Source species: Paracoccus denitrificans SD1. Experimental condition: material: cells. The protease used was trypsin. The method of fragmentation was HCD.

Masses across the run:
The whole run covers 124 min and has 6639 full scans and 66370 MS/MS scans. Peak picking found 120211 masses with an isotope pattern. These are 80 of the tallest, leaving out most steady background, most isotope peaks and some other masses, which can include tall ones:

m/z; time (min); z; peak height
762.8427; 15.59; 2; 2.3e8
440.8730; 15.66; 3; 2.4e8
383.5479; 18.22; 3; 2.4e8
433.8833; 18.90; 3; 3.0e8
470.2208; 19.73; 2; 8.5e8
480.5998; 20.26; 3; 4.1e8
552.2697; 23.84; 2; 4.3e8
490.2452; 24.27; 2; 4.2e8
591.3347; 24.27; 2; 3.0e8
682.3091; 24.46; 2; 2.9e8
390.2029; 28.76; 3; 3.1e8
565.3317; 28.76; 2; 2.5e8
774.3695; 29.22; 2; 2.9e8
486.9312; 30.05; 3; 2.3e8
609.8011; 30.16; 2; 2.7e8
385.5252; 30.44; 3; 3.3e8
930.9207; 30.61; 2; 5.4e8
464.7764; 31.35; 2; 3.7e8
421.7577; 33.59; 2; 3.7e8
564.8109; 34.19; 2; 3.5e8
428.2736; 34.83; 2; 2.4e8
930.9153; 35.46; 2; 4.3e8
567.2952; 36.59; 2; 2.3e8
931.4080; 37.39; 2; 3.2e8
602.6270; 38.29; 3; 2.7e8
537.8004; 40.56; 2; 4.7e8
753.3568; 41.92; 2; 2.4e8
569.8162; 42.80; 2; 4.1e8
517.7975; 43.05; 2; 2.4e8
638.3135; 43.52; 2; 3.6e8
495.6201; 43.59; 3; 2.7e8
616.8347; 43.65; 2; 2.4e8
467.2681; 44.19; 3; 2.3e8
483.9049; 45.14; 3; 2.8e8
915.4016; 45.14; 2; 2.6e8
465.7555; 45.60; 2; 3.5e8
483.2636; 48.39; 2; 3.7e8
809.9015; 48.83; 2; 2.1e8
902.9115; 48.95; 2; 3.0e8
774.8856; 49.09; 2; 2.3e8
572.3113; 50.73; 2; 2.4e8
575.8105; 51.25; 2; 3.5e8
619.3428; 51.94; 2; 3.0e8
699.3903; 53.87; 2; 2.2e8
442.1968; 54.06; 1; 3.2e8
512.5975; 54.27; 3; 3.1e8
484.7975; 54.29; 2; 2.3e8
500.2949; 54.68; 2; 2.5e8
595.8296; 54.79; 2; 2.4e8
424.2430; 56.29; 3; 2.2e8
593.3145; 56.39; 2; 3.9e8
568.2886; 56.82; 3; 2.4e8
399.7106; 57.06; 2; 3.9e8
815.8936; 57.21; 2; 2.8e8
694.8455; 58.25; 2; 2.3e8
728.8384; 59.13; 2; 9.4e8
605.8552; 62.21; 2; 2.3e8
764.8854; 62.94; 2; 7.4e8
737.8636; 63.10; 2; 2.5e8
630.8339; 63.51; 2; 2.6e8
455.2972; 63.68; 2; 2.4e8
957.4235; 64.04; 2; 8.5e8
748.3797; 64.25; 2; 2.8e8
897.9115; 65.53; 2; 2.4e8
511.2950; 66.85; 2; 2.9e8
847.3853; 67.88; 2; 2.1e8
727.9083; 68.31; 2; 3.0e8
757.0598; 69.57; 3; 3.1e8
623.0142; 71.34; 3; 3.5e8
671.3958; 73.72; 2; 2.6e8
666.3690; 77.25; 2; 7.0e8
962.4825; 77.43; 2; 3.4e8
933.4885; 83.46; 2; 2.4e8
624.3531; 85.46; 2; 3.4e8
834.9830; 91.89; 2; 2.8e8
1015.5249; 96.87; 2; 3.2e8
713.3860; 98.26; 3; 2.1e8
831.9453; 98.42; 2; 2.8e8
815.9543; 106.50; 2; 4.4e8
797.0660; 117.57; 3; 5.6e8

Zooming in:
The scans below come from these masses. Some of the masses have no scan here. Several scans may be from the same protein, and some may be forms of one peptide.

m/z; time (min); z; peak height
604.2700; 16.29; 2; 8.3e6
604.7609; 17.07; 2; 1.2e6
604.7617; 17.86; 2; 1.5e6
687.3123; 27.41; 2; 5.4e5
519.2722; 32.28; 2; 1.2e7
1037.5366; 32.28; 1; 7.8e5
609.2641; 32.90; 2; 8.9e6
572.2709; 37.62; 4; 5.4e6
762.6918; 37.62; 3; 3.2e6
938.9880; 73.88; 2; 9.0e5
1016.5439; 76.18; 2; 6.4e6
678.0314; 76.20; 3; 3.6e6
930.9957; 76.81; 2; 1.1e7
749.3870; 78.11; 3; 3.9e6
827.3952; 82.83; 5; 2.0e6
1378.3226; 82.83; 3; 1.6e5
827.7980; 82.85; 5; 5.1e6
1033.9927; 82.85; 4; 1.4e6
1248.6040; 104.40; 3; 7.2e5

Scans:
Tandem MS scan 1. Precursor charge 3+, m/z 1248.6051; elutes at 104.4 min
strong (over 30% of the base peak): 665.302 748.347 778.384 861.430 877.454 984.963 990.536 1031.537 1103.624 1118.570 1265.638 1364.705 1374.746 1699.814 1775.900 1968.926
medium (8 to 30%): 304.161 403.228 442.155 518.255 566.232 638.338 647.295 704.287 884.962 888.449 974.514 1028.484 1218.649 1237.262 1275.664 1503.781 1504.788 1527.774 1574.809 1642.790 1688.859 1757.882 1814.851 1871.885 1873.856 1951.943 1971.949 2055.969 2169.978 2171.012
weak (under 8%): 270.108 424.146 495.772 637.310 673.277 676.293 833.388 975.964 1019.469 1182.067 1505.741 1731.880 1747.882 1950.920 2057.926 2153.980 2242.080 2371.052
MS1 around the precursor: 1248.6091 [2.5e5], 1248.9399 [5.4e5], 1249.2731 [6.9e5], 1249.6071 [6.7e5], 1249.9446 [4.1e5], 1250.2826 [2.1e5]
Suggested sequence: GGEANHVLVLIDGVEANSPGN(+0.98)GDYVFSGLLTEDVER, very high
Source protein: TonB-dependent receptor (Pden_4382, A1BAA2)
Assignments: 1265.638: y11, 1968.926: y18, 984.963: y18 2+, 877.454: b9, 1118.570: y10, 748.347: y6, 990.536: b10, 1103.624: b11, 861.430: y7, 1031.537: y9, 778.384: b8, 1364.705: y12, 1374.746: b14, 1775.900: b18, 665.302: b7, 1699.814: y15, 1688.859: b17, 1218.649: b12, 1527.774: y13, 1814.851: y16, 2055.969: y19, 1504.788: b15 M+1, 442.155: int PGN(+0.98)GD, 1503.781: b15, 518.255: y4, 1275.664: b13, 1028.484: y19 2+, 1574.809: b16, 647.295: y5, 638.338: b13 2+, 403.228: y3, 1871.885: y17, 304.161: y2, 1757.882: b18-H2O, 2169.978: y20, 1642.790: y14, 888.449: b18 2+, 974.514: y8, 566.232: b6, 975.964: y18-H2O 2+, 270.108: int PGN(+0.98), 1950.920: y18-H2O, 1019.469: y19-H2O 2+, 495.772: b10 2+, 637.310: a7

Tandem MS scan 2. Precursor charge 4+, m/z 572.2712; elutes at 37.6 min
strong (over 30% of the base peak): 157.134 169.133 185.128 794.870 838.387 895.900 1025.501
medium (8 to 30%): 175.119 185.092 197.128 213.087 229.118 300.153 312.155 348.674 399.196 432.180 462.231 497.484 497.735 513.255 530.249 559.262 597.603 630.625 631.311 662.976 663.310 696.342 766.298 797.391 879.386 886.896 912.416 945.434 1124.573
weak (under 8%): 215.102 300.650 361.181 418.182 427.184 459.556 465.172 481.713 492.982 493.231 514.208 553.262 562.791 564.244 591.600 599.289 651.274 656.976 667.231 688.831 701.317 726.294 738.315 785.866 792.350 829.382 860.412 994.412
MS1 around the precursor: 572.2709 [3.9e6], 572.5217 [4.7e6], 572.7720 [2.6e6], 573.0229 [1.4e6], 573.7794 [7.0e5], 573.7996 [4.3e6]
Suggested sequence: AIDPVDSPDDHVIDTPHTADR, very high
Source protein: TonB-dependent receptor (Pden_4382, A1BAA2)
Assignments: 157.134: a2, 895.900: y16 2+, 185.128: b2, 169.133: int PV-CO, 1025.501: y9, 794.870: y14 2+, 838.387: y15 2+, 696.342: y6, 530.249: y14 3+, 300.153: b3, 213.087: int DP, 912.416: y8, 559.262: y15 3+, 185.092: int SP, 312.155: int DPV, 797.391: y7, 497.735: y18 4+ M+1, 597.603: y16 3+, 663.310: y18 3+ M+1, 399.196: y7 2+, 497.484: y18 4+, 945.434: y17 2+, 175.119: y1, 197.128: int PV, 662.976: y18 3+, 462.231: y4, 348.674: y6 2+, 631.311: y11 2+, 886.896: y16-H2O 2+, 229.118: int ID, 513.255: y9 2+, 1124.573: y10, 630.625: y17 3+, 688.831: y12 2+, 599.289: y5, 459.556: y12 3+, 361.181: y3, 427.184: int DPVD, 562.791: y10 2+, 564.244: int PDDHV, 785.866: y14-H2O 2+, 465.172: int PDDH, 829.382: y15-H2O 2+, 701.317: y19 3+, 215.102: int VD

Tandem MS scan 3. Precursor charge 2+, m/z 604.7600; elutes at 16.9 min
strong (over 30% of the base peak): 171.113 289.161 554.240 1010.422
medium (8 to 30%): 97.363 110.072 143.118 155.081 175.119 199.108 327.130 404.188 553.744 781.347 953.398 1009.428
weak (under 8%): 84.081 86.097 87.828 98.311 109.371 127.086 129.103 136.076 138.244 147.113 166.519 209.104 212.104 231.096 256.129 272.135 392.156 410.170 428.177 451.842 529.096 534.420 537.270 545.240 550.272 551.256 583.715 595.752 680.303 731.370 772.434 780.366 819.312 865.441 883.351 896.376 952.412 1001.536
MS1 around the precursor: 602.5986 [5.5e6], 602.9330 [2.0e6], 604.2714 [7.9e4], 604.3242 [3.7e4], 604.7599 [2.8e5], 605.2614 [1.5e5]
Suggested sequence: TPGGDTEFN(+0.98)NR, very high
Source protein: TonB-dependent receptor (Pden_4382, A1BAA2)
Assignments: 289.161: y2, 554.240: y10 2+, 1010.422: y9, 171.113: a2, 781.347: y6, 199.108: b2, 953.398: y8, 327.130: int PGGD, 404.188: y3, 155.081: int PG, 175.119: y1, 256.129: b3, 551.256: y4, 428.177: b5, 896.376: y7, 545.240: y10-H2O 2+, 212.104: int PGG, 127.086: int PG-CO, 680.303: y5, 595.752: prec-H2O 2+, 410.170: b5-H2O, 272.135: y2-NH3, 231.096: int TE

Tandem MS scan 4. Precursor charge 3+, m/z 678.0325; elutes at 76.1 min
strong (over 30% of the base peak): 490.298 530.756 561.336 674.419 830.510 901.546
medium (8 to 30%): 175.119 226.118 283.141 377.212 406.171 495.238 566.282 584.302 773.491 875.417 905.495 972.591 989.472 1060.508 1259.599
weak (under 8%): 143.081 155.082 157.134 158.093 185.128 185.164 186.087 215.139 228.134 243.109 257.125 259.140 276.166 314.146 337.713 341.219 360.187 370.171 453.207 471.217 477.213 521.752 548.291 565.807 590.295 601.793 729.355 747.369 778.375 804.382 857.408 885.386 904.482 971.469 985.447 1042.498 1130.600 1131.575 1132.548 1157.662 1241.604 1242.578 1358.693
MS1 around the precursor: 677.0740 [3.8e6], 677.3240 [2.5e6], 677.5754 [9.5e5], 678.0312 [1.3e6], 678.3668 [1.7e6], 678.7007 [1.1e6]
Suggested sequence: GPQSTIYGANAAAGVIAITTR, very high
Source protein: TonB-dependent receptor (Pden_4382, A1BAA2)
Assignments: 674.419: y6, 830.510: y8, 561.336: y5, 901.546: y9, 490.298: y4, 972.591: y10, 773.491: y7, 989.472: b10, 377.212: y3, 226.118: int PQ, 175.119: y1, 1060.508: b11, 584.302: b6, 1259.599: b14, 875.417: b9, 406.171: int YGAN, 283.141: b3, 243.109: int GAN, 185.128: int IA, 276.166: y2, 1242.578: b14-NH3, 1241.604: b14-H2O, 747.369: b7, 729.355: b7-H2O, 186.087: int AN, 857.408: b9-H2O, 157.134: int IA-CO, 158.093: y1-NH3, 155.082: b2, 370.171: b4, 360.187: y3-NH3, 228.134: int AGV, 259.140: y2-NH3, 971.469: b10-H2O, 804.382: b8, 1042.498: b11-H2O, 453.207: b5-H2O, 471.217: b5, 257.125: int ANA, 314.146: int GANA, 143.081: int AA, 337.713: y6 2+, 341.219: int AGVI, 215.139: int TI, 1157.662: y12

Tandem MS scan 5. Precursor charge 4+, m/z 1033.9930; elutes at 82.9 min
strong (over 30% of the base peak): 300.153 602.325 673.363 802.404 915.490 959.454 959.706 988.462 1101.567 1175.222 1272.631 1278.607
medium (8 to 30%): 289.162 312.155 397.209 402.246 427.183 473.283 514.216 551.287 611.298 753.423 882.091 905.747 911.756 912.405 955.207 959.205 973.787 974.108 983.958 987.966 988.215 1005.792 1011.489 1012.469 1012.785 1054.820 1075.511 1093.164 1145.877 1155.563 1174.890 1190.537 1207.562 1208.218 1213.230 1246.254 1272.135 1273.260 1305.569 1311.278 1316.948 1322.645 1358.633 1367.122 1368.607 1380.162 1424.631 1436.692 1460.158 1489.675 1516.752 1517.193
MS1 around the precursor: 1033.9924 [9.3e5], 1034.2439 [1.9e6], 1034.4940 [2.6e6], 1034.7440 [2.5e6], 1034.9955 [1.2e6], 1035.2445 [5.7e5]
Compared with scan 2, the neutral mass is about 1846.89 Da heavier. The peaks in common include scan 2's b3. Moved by the same mass, divided by the ion's charge: that scan's y7 2+ to 1322.645 (y24 2+ here), y9 2+ to 1436.692 (y26 2+ here), y14 3+ to 1145.877 (y31 3+ here), y15 3+ to 1174.890 (y32 3+ here), y16 3+ to 1213.230 (y33 3+ here).
Suggested sequence: AIDPVDSPDDHVIDTPHTADRNETYGSLWIEAEALGGR, very high
Source protein: TonB-dependent receptor (Pden_4382, A1BAA2)
Assignments: 802.404: y8, 1175.222: y32 3+ M+1, 915.490: y9, 673.363: y7, 959.706: y35 4+ M+2, 959.454: y35 4+ M+1, 1278.607: y35 3+, 1101.567: y10, 602.325: y6, 300.153: b3, 988.462: y36 4+ M+2, 1213.230: y33 3+, 1145.877: y31 3+, 312.155: int DPV, 1174.890: y32 3+, 473.283: y5, 1316.948: y36 3+, 289.162: y3, 1322.645: y24 2+, 1436.692: y26 2+, 988.215: y36 4+ M+1, 427.183: int DPVD, 959.205: y35 4+, 402.246: y4, 1380.162: y25 2+, 1460.158: b27 2+, 1246.254: y34 3+, 1489.675: b14, 882.091: y24 3+, 397.209: b4, 987.966: y36 4+, 551.287: y10 2+, 611.298: b6

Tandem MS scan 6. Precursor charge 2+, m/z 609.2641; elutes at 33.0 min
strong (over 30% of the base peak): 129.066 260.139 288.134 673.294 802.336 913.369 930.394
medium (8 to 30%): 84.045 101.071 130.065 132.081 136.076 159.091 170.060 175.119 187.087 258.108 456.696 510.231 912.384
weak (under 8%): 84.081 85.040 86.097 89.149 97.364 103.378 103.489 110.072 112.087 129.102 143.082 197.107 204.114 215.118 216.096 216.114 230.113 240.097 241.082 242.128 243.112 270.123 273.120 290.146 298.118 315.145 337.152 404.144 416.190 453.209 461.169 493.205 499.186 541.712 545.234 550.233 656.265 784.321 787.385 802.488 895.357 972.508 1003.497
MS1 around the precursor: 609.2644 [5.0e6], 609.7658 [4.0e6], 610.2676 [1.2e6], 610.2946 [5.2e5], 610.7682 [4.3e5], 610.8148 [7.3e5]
Suggested sequence: TWQEYGYDR, very high
Source protein: TonB-dependent receptor (Pden_4382, A1BAA2)
Assignments: 260.139: a2, 930.394: y7, 288.134: b2, 802.336: y6, 673.294: y5, 913.369: y7-NH3, 175.119: y1, 510.231: y4, 101.071: imm. Q, 456.696: y7-H2O 2+, 136.076: imm. Y, 159.091: imm. W, 912.384: y7-H2O, 84.045: imm. E-H2O, 258.108: int QE, 290.146: y2, 453.209: y3, 315.145: int WQ, 230.113: int QE-CO, 416.190: b3, 270.123: b2-H2O, 784.321: y6-H2O, 273.120: y2-NH3, 545.234: b4, 337.152: y5 2+, 240.097: int QE-H2O, 656.265: y5-NH3, 112.087: imm. R-NH3, 550.233: y8-NH3 2+, 493.205: y4-NH3, 499.186: int YGYD

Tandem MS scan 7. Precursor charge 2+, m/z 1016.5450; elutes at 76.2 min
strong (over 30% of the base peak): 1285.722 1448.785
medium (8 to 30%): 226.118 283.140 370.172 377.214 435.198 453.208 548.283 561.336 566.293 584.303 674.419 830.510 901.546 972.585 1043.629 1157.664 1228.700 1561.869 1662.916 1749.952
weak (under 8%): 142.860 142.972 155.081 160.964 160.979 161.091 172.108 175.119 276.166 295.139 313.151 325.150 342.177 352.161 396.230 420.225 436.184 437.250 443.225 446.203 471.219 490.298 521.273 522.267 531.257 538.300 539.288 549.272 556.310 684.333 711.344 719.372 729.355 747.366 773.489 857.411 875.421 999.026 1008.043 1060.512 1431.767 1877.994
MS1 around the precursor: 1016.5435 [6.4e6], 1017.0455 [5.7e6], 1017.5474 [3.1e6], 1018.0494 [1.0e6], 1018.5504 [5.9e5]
Same neutral mass as scan 4, in a different charge state and at about the same time. The peaks in common include that scan's y4, y5, y6, y7, y8, y9, y10 and y12.
Suggested sequence: GPQSTIYGANAAAGVIAITTR, very high
Source protein: TonB-dependent receptor (Pden_4382, A1BAA2)
Assignments: 1448.785: y15, 1285.722: y14, 1157.664: y12, 1561.869: y16, 972.585: y10, 830.510: y8, 1228.700: y13, 901.546: y9, 1043.629: y11, 377.214: y3, 453.208: b5-H2O, 283.140: b3, 561.336: y5, 566.293: b6-H2O, 226.118: int PQ, 674.419: y6, 1749.952: y18, 1662.916: y17, 370.172: b4, 584.303: b6, 729.355: b7-H2O, 490.298: y4, 471.219: b5, 556.310: a6, 352.161: b4-H2O, 313.151: int PQS, 295.139: int PQS-H2O, 155.081: b2, 175.119: y1, 276.166: y2, 857.411: b9-H2O, 747.366: b7, 1431.767: y15-NH3, 773.489: y7, 719.372: a7, 443.225: a5, 875.421: b9, 342.177: a4, 1877.994: y19, 1060.512: b11

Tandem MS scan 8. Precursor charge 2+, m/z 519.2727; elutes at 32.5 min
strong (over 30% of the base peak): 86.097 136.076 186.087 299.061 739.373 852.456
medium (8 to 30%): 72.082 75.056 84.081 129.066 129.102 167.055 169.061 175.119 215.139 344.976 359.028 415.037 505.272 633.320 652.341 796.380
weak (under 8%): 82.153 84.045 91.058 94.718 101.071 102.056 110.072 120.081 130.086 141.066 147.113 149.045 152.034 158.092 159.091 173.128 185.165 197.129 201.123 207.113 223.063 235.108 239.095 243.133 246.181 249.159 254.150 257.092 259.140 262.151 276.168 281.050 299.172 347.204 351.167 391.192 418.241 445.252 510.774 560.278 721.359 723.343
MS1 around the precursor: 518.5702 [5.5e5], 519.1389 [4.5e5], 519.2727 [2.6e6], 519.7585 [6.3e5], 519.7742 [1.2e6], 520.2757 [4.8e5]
Suggested sequence: GQISFSAATR, very high
Source protein: TonB-dependent receptor (Pden_4382, A1BAA2)
Assignments: 186.087: b2, 739.373: y7, 852.456: y8, 86.097: imm. L/I, 169.061: b2-NH3, 652.341: y6, 505.272: y5, 175.119: y1, 201.123: int IS, 299.172: b3, 418.241: y4, 158.092: a2, 120.081: imm. F, 101.071: imm. Q, 84.045: imm. Q-NH3, 347.204: y3, 207.113: int SF-CO, 721.359: y7-H2O, 276.168: y2, 259.140: y2-NH3, 173.128: int IS-CO, 235.108: int SF

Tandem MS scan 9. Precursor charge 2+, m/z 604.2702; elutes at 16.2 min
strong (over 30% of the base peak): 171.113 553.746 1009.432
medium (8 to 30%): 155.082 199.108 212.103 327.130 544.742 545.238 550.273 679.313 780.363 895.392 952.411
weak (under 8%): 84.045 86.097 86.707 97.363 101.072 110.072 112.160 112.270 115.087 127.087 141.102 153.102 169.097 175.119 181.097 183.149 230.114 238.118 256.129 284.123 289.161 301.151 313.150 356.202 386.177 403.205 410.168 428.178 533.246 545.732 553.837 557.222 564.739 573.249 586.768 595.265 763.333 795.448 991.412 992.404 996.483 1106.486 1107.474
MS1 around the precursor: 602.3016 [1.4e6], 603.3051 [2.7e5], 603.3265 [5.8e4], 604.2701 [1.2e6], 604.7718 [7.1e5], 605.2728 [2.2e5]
Against scan 3, the neutral mass is about 0.98 Da lighter. Recurring here: that scan's b2, b3, b5, y1 and y2. Moved by the same mass: that scan's y3 to 403.205, y4 to 550.273, y5 to 679.313, y6 to 780.363, y7 to 895.392.
Suggested sequence: TPGGDTEFNNR, very high
Source protein: TonB-dependent receptor (Pden_4382, A1BAA2)
Assignments: 553.746: y10 2+, 1009.432: y9, 171.113: a2, 780.363: y6, 952.411: y8, 199.108: b2, 550.273: y4, 327.130: int PGGD, 155.082: int PG, 679.313: y5, 895.392: y7, 545.238: y10-NH3 2+, 544.742: y10-H2O 2+, 212.103: int PGG, 595.265: prec-H2O 2+, 175.119: y1, 403.205: y3, 238.118: b3-H2O, 127.087: int PG-CO, 1106.486: y10, 428.178: b5, 256.129: b3, 992.404: y9-NH3, 181.097: b2-H2O, 289.161: y2, 84.045: imm. E-H2O, 410.168: b5-H2O, 313.150: b4, 557.222: int PGGDTE, 763.333: y6-NH3, 386.177: y3-NH3, 533.246: y4-NH3

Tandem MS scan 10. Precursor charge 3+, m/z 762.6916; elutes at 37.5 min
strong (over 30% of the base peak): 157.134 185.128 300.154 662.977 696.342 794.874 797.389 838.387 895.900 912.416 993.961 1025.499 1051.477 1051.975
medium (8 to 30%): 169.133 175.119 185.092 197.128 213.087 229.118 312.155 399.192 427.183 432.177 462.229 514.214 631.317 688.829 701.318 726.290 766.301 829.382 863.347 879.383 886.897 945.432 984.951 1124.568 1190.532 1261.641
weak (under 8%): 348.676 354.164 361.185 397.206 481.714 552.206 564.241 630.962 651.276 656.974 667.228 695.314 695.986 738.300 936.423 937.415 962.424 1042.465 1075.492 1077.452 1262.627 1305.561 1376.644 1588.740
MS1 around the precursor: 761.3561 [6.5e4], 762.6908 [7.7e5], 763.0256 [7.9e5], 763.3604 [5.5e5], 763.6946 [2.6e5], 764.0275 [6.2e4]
The same neutral mass as scan 2, in a different charge state and at about the same time. Recurring here: that scan's y11 2+, y12 2+, y14 2+, y15 2+, y16 2+, y17 2+, y18 3+ and y19 3+.
Suggested sequence: AIDPVDSPDDHVIDTPHTADR, very high
Source protein: TonB-dependent receptor (Pden_4382, A1BAA2)
Assignments: 157.134: a2, 993.961: y18 2+, 895.900: y16 2+, 838.387: y15 2+, 662.977: y18 3+, 185.128: b2, 1025.499: y9, 1051.975: y19 2+ M+1, 797.389: y7, 794.874: y14 2+, 300.154: b3, 696.342: y6, 912.416: y8, 1051.477: y19 2+, 169.133: int PV-CO, 312.155: int DPV, 175.119: y1, 945.432: y17 2+, 701.318: y19 3+, 213.087: int DP, 1124.568: y10, 427.183: int DPVD, 197.128: int PV, 185.092: int SP, 1261.641: y11, 229.118: int ID, 631.317: y11 2+, 886.897: y16-H2O 2+, 688.829: y12 2+, 984.951: y18-H2O 2+, 462.229: y4, 829.382: y15-H2O 2+, 936.423: y17-H2O 2+, 397.206: b4, 1042.465: y19-H2O 2+, 361.185: y3, 348.676: y6 2+, 564.241: int PDDHV, 1588.740: y14, 1376.644: y12

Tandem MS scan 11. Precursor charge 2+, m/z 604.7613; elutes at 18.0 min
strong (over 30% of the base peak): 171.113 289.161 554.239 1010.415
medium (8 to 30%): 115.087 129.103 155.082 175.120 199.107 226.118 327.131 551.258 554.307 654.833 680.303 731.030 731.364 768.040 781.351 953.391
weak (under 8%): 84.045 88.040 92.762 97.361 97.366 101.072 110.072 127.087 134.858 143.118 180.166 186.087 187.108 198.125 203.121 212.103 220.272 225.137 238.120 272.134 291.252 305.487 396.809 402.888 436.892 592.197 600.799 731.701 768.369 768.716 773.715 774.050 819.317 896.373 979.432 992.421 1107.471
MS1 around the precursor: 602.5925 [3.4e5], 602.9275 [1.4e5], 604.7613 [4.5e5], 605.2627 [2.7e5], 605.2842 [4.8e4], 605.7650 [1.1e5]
The same precursor as scan 3. Recurring here: scan 3's y2, y4, y5, y6, y7, y8, y9 and y10 2+.
Suggested sequence: TPGGDTEFN(+0.98)NR, very high
Source protein: TonB-dependent receptor (Pden_4382, A1BAA2)
Assignments: 554.239: y10 2+, 1010.415: y9, 289.161: y2, 171.113: a2, 781.351: y6, 199.107: b2, 953.391: y8, 155.082: int PG, 327.131: int PGGD, 551.258: y4, 175.120: y1, 680.303: y5, 84.045: imm. E-H2O, 896.373: y7, 212.103: int PGG, 1107.471: y10, 992.421: y9-H2O, 127.087: int PG-CO, 238.120: b3-H2O, 272.134: y2-NH3, 88.040: imm. D

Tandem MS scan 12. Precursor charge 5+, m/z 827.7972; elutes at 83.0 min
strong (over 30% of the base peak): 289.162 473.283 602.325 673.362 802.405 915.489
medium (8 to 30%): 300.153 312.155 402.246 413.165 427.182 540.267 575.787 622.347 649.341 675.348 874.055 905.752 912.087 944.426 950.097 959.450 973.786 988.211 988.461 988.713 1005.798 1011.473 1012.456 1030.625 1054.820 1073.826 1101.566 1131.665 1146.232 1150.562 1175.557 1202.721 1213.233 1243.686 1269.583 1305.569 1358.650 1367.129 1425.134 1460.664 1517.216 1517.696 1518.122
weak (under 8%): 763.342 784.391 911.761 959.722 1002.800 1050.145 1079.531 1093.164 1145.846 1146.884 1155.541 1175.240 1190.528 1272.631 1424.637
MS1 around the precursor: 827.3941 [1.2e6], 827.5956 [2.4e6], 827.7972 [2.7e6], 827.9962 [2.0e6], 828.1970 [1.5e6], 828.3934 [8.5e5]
Suggested sequence: AIDPVDSPDDHVIDTPHTADRNETYGSLWIEAEALGGR at M+2, high
Source protein: TonB-dependent receptor (Pden_4382, A1BAA2)
Assignments: 802.405: y8, 673.362: y7, 915.489: y9, 473.283: y5, 602.325: y6, 289.162: y3, 402.246: y4, 300.153: b3, 1101.566: y10, 312.155: int DPV, 1011.473: b28 3+, 427.182: int DPVD, 1213.233: y33 3+, 784.391: y8-H2O

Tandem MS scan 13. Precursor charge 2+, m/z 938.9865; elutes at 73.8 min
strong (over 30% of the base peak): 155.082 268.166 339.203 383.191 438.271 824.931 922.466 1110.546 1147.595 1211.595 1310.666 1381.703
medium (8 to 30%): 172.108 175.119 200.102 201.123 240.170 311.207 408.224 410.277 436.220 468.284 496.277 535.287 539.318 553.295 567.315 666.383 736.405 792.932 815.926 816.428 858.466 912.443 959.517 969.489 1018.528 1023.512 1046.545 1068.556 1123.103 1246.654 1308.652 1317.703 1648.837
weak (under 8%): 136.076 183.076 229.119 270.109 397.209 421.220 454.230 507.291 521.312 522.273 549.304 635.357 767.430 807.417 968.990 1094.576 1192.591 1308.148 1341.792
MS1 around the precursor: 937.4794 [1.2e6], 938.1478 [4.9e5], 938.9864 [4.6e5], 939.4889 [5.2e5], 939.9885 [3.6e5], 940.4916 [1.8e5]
Suggested sequence: DLPGLAVTSTGETLTM(+15.99)VR, very high
Source protein: TonB-dependent receptor (Pden_4382, A1BAA2)
Assignments: 1211.595: y11, 824.931: y16 2+, 339.203: int PGLA, 1110.546: y10, 1381.703: y13, 1310.666: y12, 268.166: int LPG, 922.466: y8, 1147.595: y11-CH4SO, 438.271: int PGLAV, 155.082: int PG, 383.191: b4, 1317.703: y13-CH4SO, 1023.512: y9, 175.119: y1, 496.277: b5, 736.405: y6, 1046.545: y10-CH4SO, 201.123: a2, 792.932: y16-CH4SO 2+, 539.318: a6, 567.315: b6, 816.428: y16-NH3 2+, 815.926: y16-H2O 2+, 858.466: y8-CH4SO, 666.383: b7, 468.284: a5, 959.517: y9-CH4SO, 1648.837: y16, 767.430: b8, 522.273: y4, 635.357: y5, 549.304: b6-H2O, 229.119: b2, 421.220: y3

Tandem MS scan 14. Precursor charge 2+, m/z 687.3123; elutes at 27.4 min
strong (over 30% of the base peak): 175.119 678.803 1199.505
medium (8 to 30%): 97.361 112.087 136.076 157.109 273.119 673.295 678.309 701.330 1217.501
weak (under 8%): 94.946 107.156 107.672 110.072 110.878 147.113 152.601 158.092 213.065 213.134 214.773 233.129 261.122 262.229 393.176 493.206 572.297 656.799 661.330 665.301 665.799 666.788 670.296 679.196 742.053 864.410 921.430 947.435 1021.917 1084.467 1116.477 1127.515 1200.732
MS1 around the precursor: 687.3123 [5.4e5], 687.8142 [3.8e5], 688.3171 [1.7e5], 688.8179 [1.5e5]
Compared with scan 6, the neutral mass is about 156.10 Da heavier. The peaks in common include that scan's y1 and y5. Moved by the same mass: scan 6's b3 to 572.297 (b4 here), b4 to 701.330 (b5 here).
Suggested sequence: RTWQEYGYDR, very high
Source protein: TonB-dependent receptor (Pden_4382, A1BAA2)
Assignments: 678.803: prec-NH3 2+, 175.119: y1, 1199.505: b9, 678.309: prec-H2O 2+, 136.076: imm. Y, 1217.501: y9, 673.295: y5, 701.330: b5, 112.087: imm. R-NH3, 157.109: y1-H2O, 273.119: y2-NH3, 1116.477: y8, 572.297: b4, 921.430: b7, 158.092: y1-NH3, 493.206: y4-NH3, 864.410: b6, 1084.467: b8

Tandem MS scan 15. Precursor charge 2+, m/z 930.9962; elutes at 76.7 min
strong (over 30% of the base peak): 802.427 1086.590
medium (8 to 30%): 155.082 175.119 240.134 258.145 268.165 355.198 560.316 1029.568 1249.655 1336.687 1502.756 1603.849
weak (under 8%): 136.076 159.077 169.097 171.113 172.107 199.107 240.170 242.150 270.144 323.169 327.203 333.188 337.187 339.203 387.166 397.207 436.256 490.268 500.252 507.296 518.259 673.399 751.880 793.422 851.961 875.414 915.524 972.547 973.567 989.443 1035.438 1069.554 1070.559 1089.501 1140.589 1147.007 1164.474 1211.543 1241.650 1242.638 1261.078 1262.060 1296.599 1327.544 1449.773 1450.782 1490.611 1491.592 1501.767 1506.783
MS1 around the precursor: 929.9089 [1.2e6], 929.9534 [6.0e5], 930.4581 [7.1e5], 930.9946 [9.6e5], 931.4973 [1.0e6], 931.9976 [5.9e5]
Suggested sequence: ASVPGLSYGGGIEIGGLGTR, very high
Source protein: TonB-dependent receptor (Pden_4382, A1BAA2)
Assignments: 1086.590: y12, 1336.687: y14, 1249.655: y13, 1603.849: y17, 155.082: int PG, 268.165: int PGL, 560.316: y6, 1029.568: y11, 258.145: b3, 355.198: b4, 175.119: y1, 240.134: b3-H2O, 793.422: y17-H2O 2+, 673.399: y7, 337.187: b4-H2O, 1506.783: y16, 972.547: y10, 851.961: y18 2+, 333.188: y3, 159.077: b2, 518.259: int PGLSY, 507.296: b6-H2O, 171.113: int GL, 915.524: y9, 136.076: imm. Y, 1450.782: y15 M+1, 327.203: a4, 1449.773: y15

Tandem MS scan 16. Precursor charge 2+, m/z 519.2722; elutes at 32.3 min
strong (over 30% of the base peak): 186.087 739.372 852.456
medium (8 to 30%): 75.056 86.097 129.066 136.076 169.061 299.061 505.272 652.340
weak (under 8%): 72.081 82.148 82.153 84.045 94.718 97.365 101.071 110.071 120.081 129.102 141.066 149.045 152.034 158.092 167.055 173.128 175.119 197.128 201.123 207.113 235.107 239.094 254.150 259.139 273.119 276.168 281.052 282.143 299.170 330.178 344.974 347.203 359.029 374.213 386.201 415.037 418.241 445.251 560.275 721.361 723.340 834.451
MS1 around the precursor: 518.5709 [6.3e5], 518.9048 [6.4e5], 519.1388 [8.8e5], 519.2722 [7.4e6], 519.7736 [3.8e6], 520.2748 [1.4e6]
Same precursor as scan 8 and at about the same time. Recurring here: that scan's y1, y2, y3, y4, y5, y6, y7 and y8.
Suggested sequence: GQISFSAATR, very high
Source protein: TonB-dependent receptor (Pden_4382, A1BAA2)
Assignments: 186.087: b2, 739.372: y7, 852.456: y8, 169.061: b2-NH3, 652.340: y6, 505.272: y5, 86.097: imm. L/I, 418.241: y4, 299.170: b3, 201.123: int IS, 175.119: y1, 158.092: a2, 347.203: y3, 120.081: imm. F, 84.045: imm. Q-NH3, 207.113: int SF-CO, 330.178: y3-NH3, 101.071: imm. Q, 721.361: y7-H2O, 173.128: int IS-CO, 386.201: b4, 235.107: int SF, 259.139: y2-NH3, 276.168: y2, 834.451: y8-H2O, 282.143: b3-NH3

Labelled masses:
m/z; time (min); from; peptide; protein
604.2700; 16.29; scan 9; TPGGDTEFNNR; TonB-dependent receptor (A1BAA2)
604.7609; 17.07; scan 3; TPGGDTEFN(+0.98)NR; TonB-dependent receptor (A1BAA2)
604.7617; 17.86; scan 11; TPGGDTEFN(+0.98)NR; TonB-dependent receptor (A1BAA2)
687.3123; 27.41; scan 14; RTWQEYGYDR; TonB-dependent receptor (A1BAA2)
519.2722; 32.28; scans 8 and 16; GQISFSAATR; TonB-dependent receptor (A1BAA2)
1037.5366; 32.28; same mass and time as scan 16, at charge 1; GQISFSAATR; TonB-dependent receptor (A1BAA2)
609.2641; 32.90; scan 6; TWQEYGYDR; TonB-dependent receptor (A1BAA2)
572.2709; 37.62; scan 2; AIDPVDSPDDHVIDTPHTADR; TonB-dependent receptor (A1BAA2)
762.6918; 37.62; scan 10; AIDPVDSPDDHVIDTPHTADR; TonB-dependent receptor (A1BAA2)
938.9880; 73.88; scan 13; DLPGLAVTSTGETLTM(+15.99)VR; TonB-dependent receptor (A1BAA2)
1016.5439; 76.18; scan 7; GPQSTIYGANAAAGVIAITTR; TonB-dependent receptor (A1BAA2)
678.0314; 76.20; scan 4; GPQSTIYGANAAAGVIAITTR; TonB-dependent receptor (A1BAA2)
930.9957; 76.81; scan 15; ASVPGLSYGGGIEIGGLGTR; TonB-dependent receptor (A1BAA2)
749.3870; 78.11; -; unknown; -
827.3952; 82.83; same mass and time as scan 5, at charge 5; AIDPVDSPDDHVIDTPHTADRNETYGSLWIEAEALGGR; TonB-dependent receptor (A1BAA2)
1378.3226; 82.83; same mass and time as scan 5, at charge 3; AIDPVDSPDDHVIDTPHTADRNETYGSLWIEAEALGGR; TonB-dependent receptor (A1BAA2)
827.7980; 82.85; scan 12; AIDPVDSPDDHVIDTPHTADRNETYGSLWIEAEALGGR at M+2; TonB-dependent receptor (A1BAA2)
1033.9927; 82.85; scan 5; AIDPVDSPDDHVIDTPHTADRNETYGSLWIEAEALGGR; TonB-dependent receptor (A1BAA2)
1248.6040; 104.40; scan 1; GGEANHVLVLIDGVEANSPGN(+0.98)GDYVFSGLLTEDVER; TonB-dependent receptor (A1BAA2)

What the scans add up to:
- Scans 1, 2, 3, 4, 5, 6, 7, 8, 9, 10, 11, 12, 13, 14, 15 and 16: 10 peptides of TonB-dependent receptor (Pden_4382, A1BAA2). These scans cover residues 75-92, 95-130, 136-156, 158-177, 190-199, 209-219 and 242-289 of its 635 residues.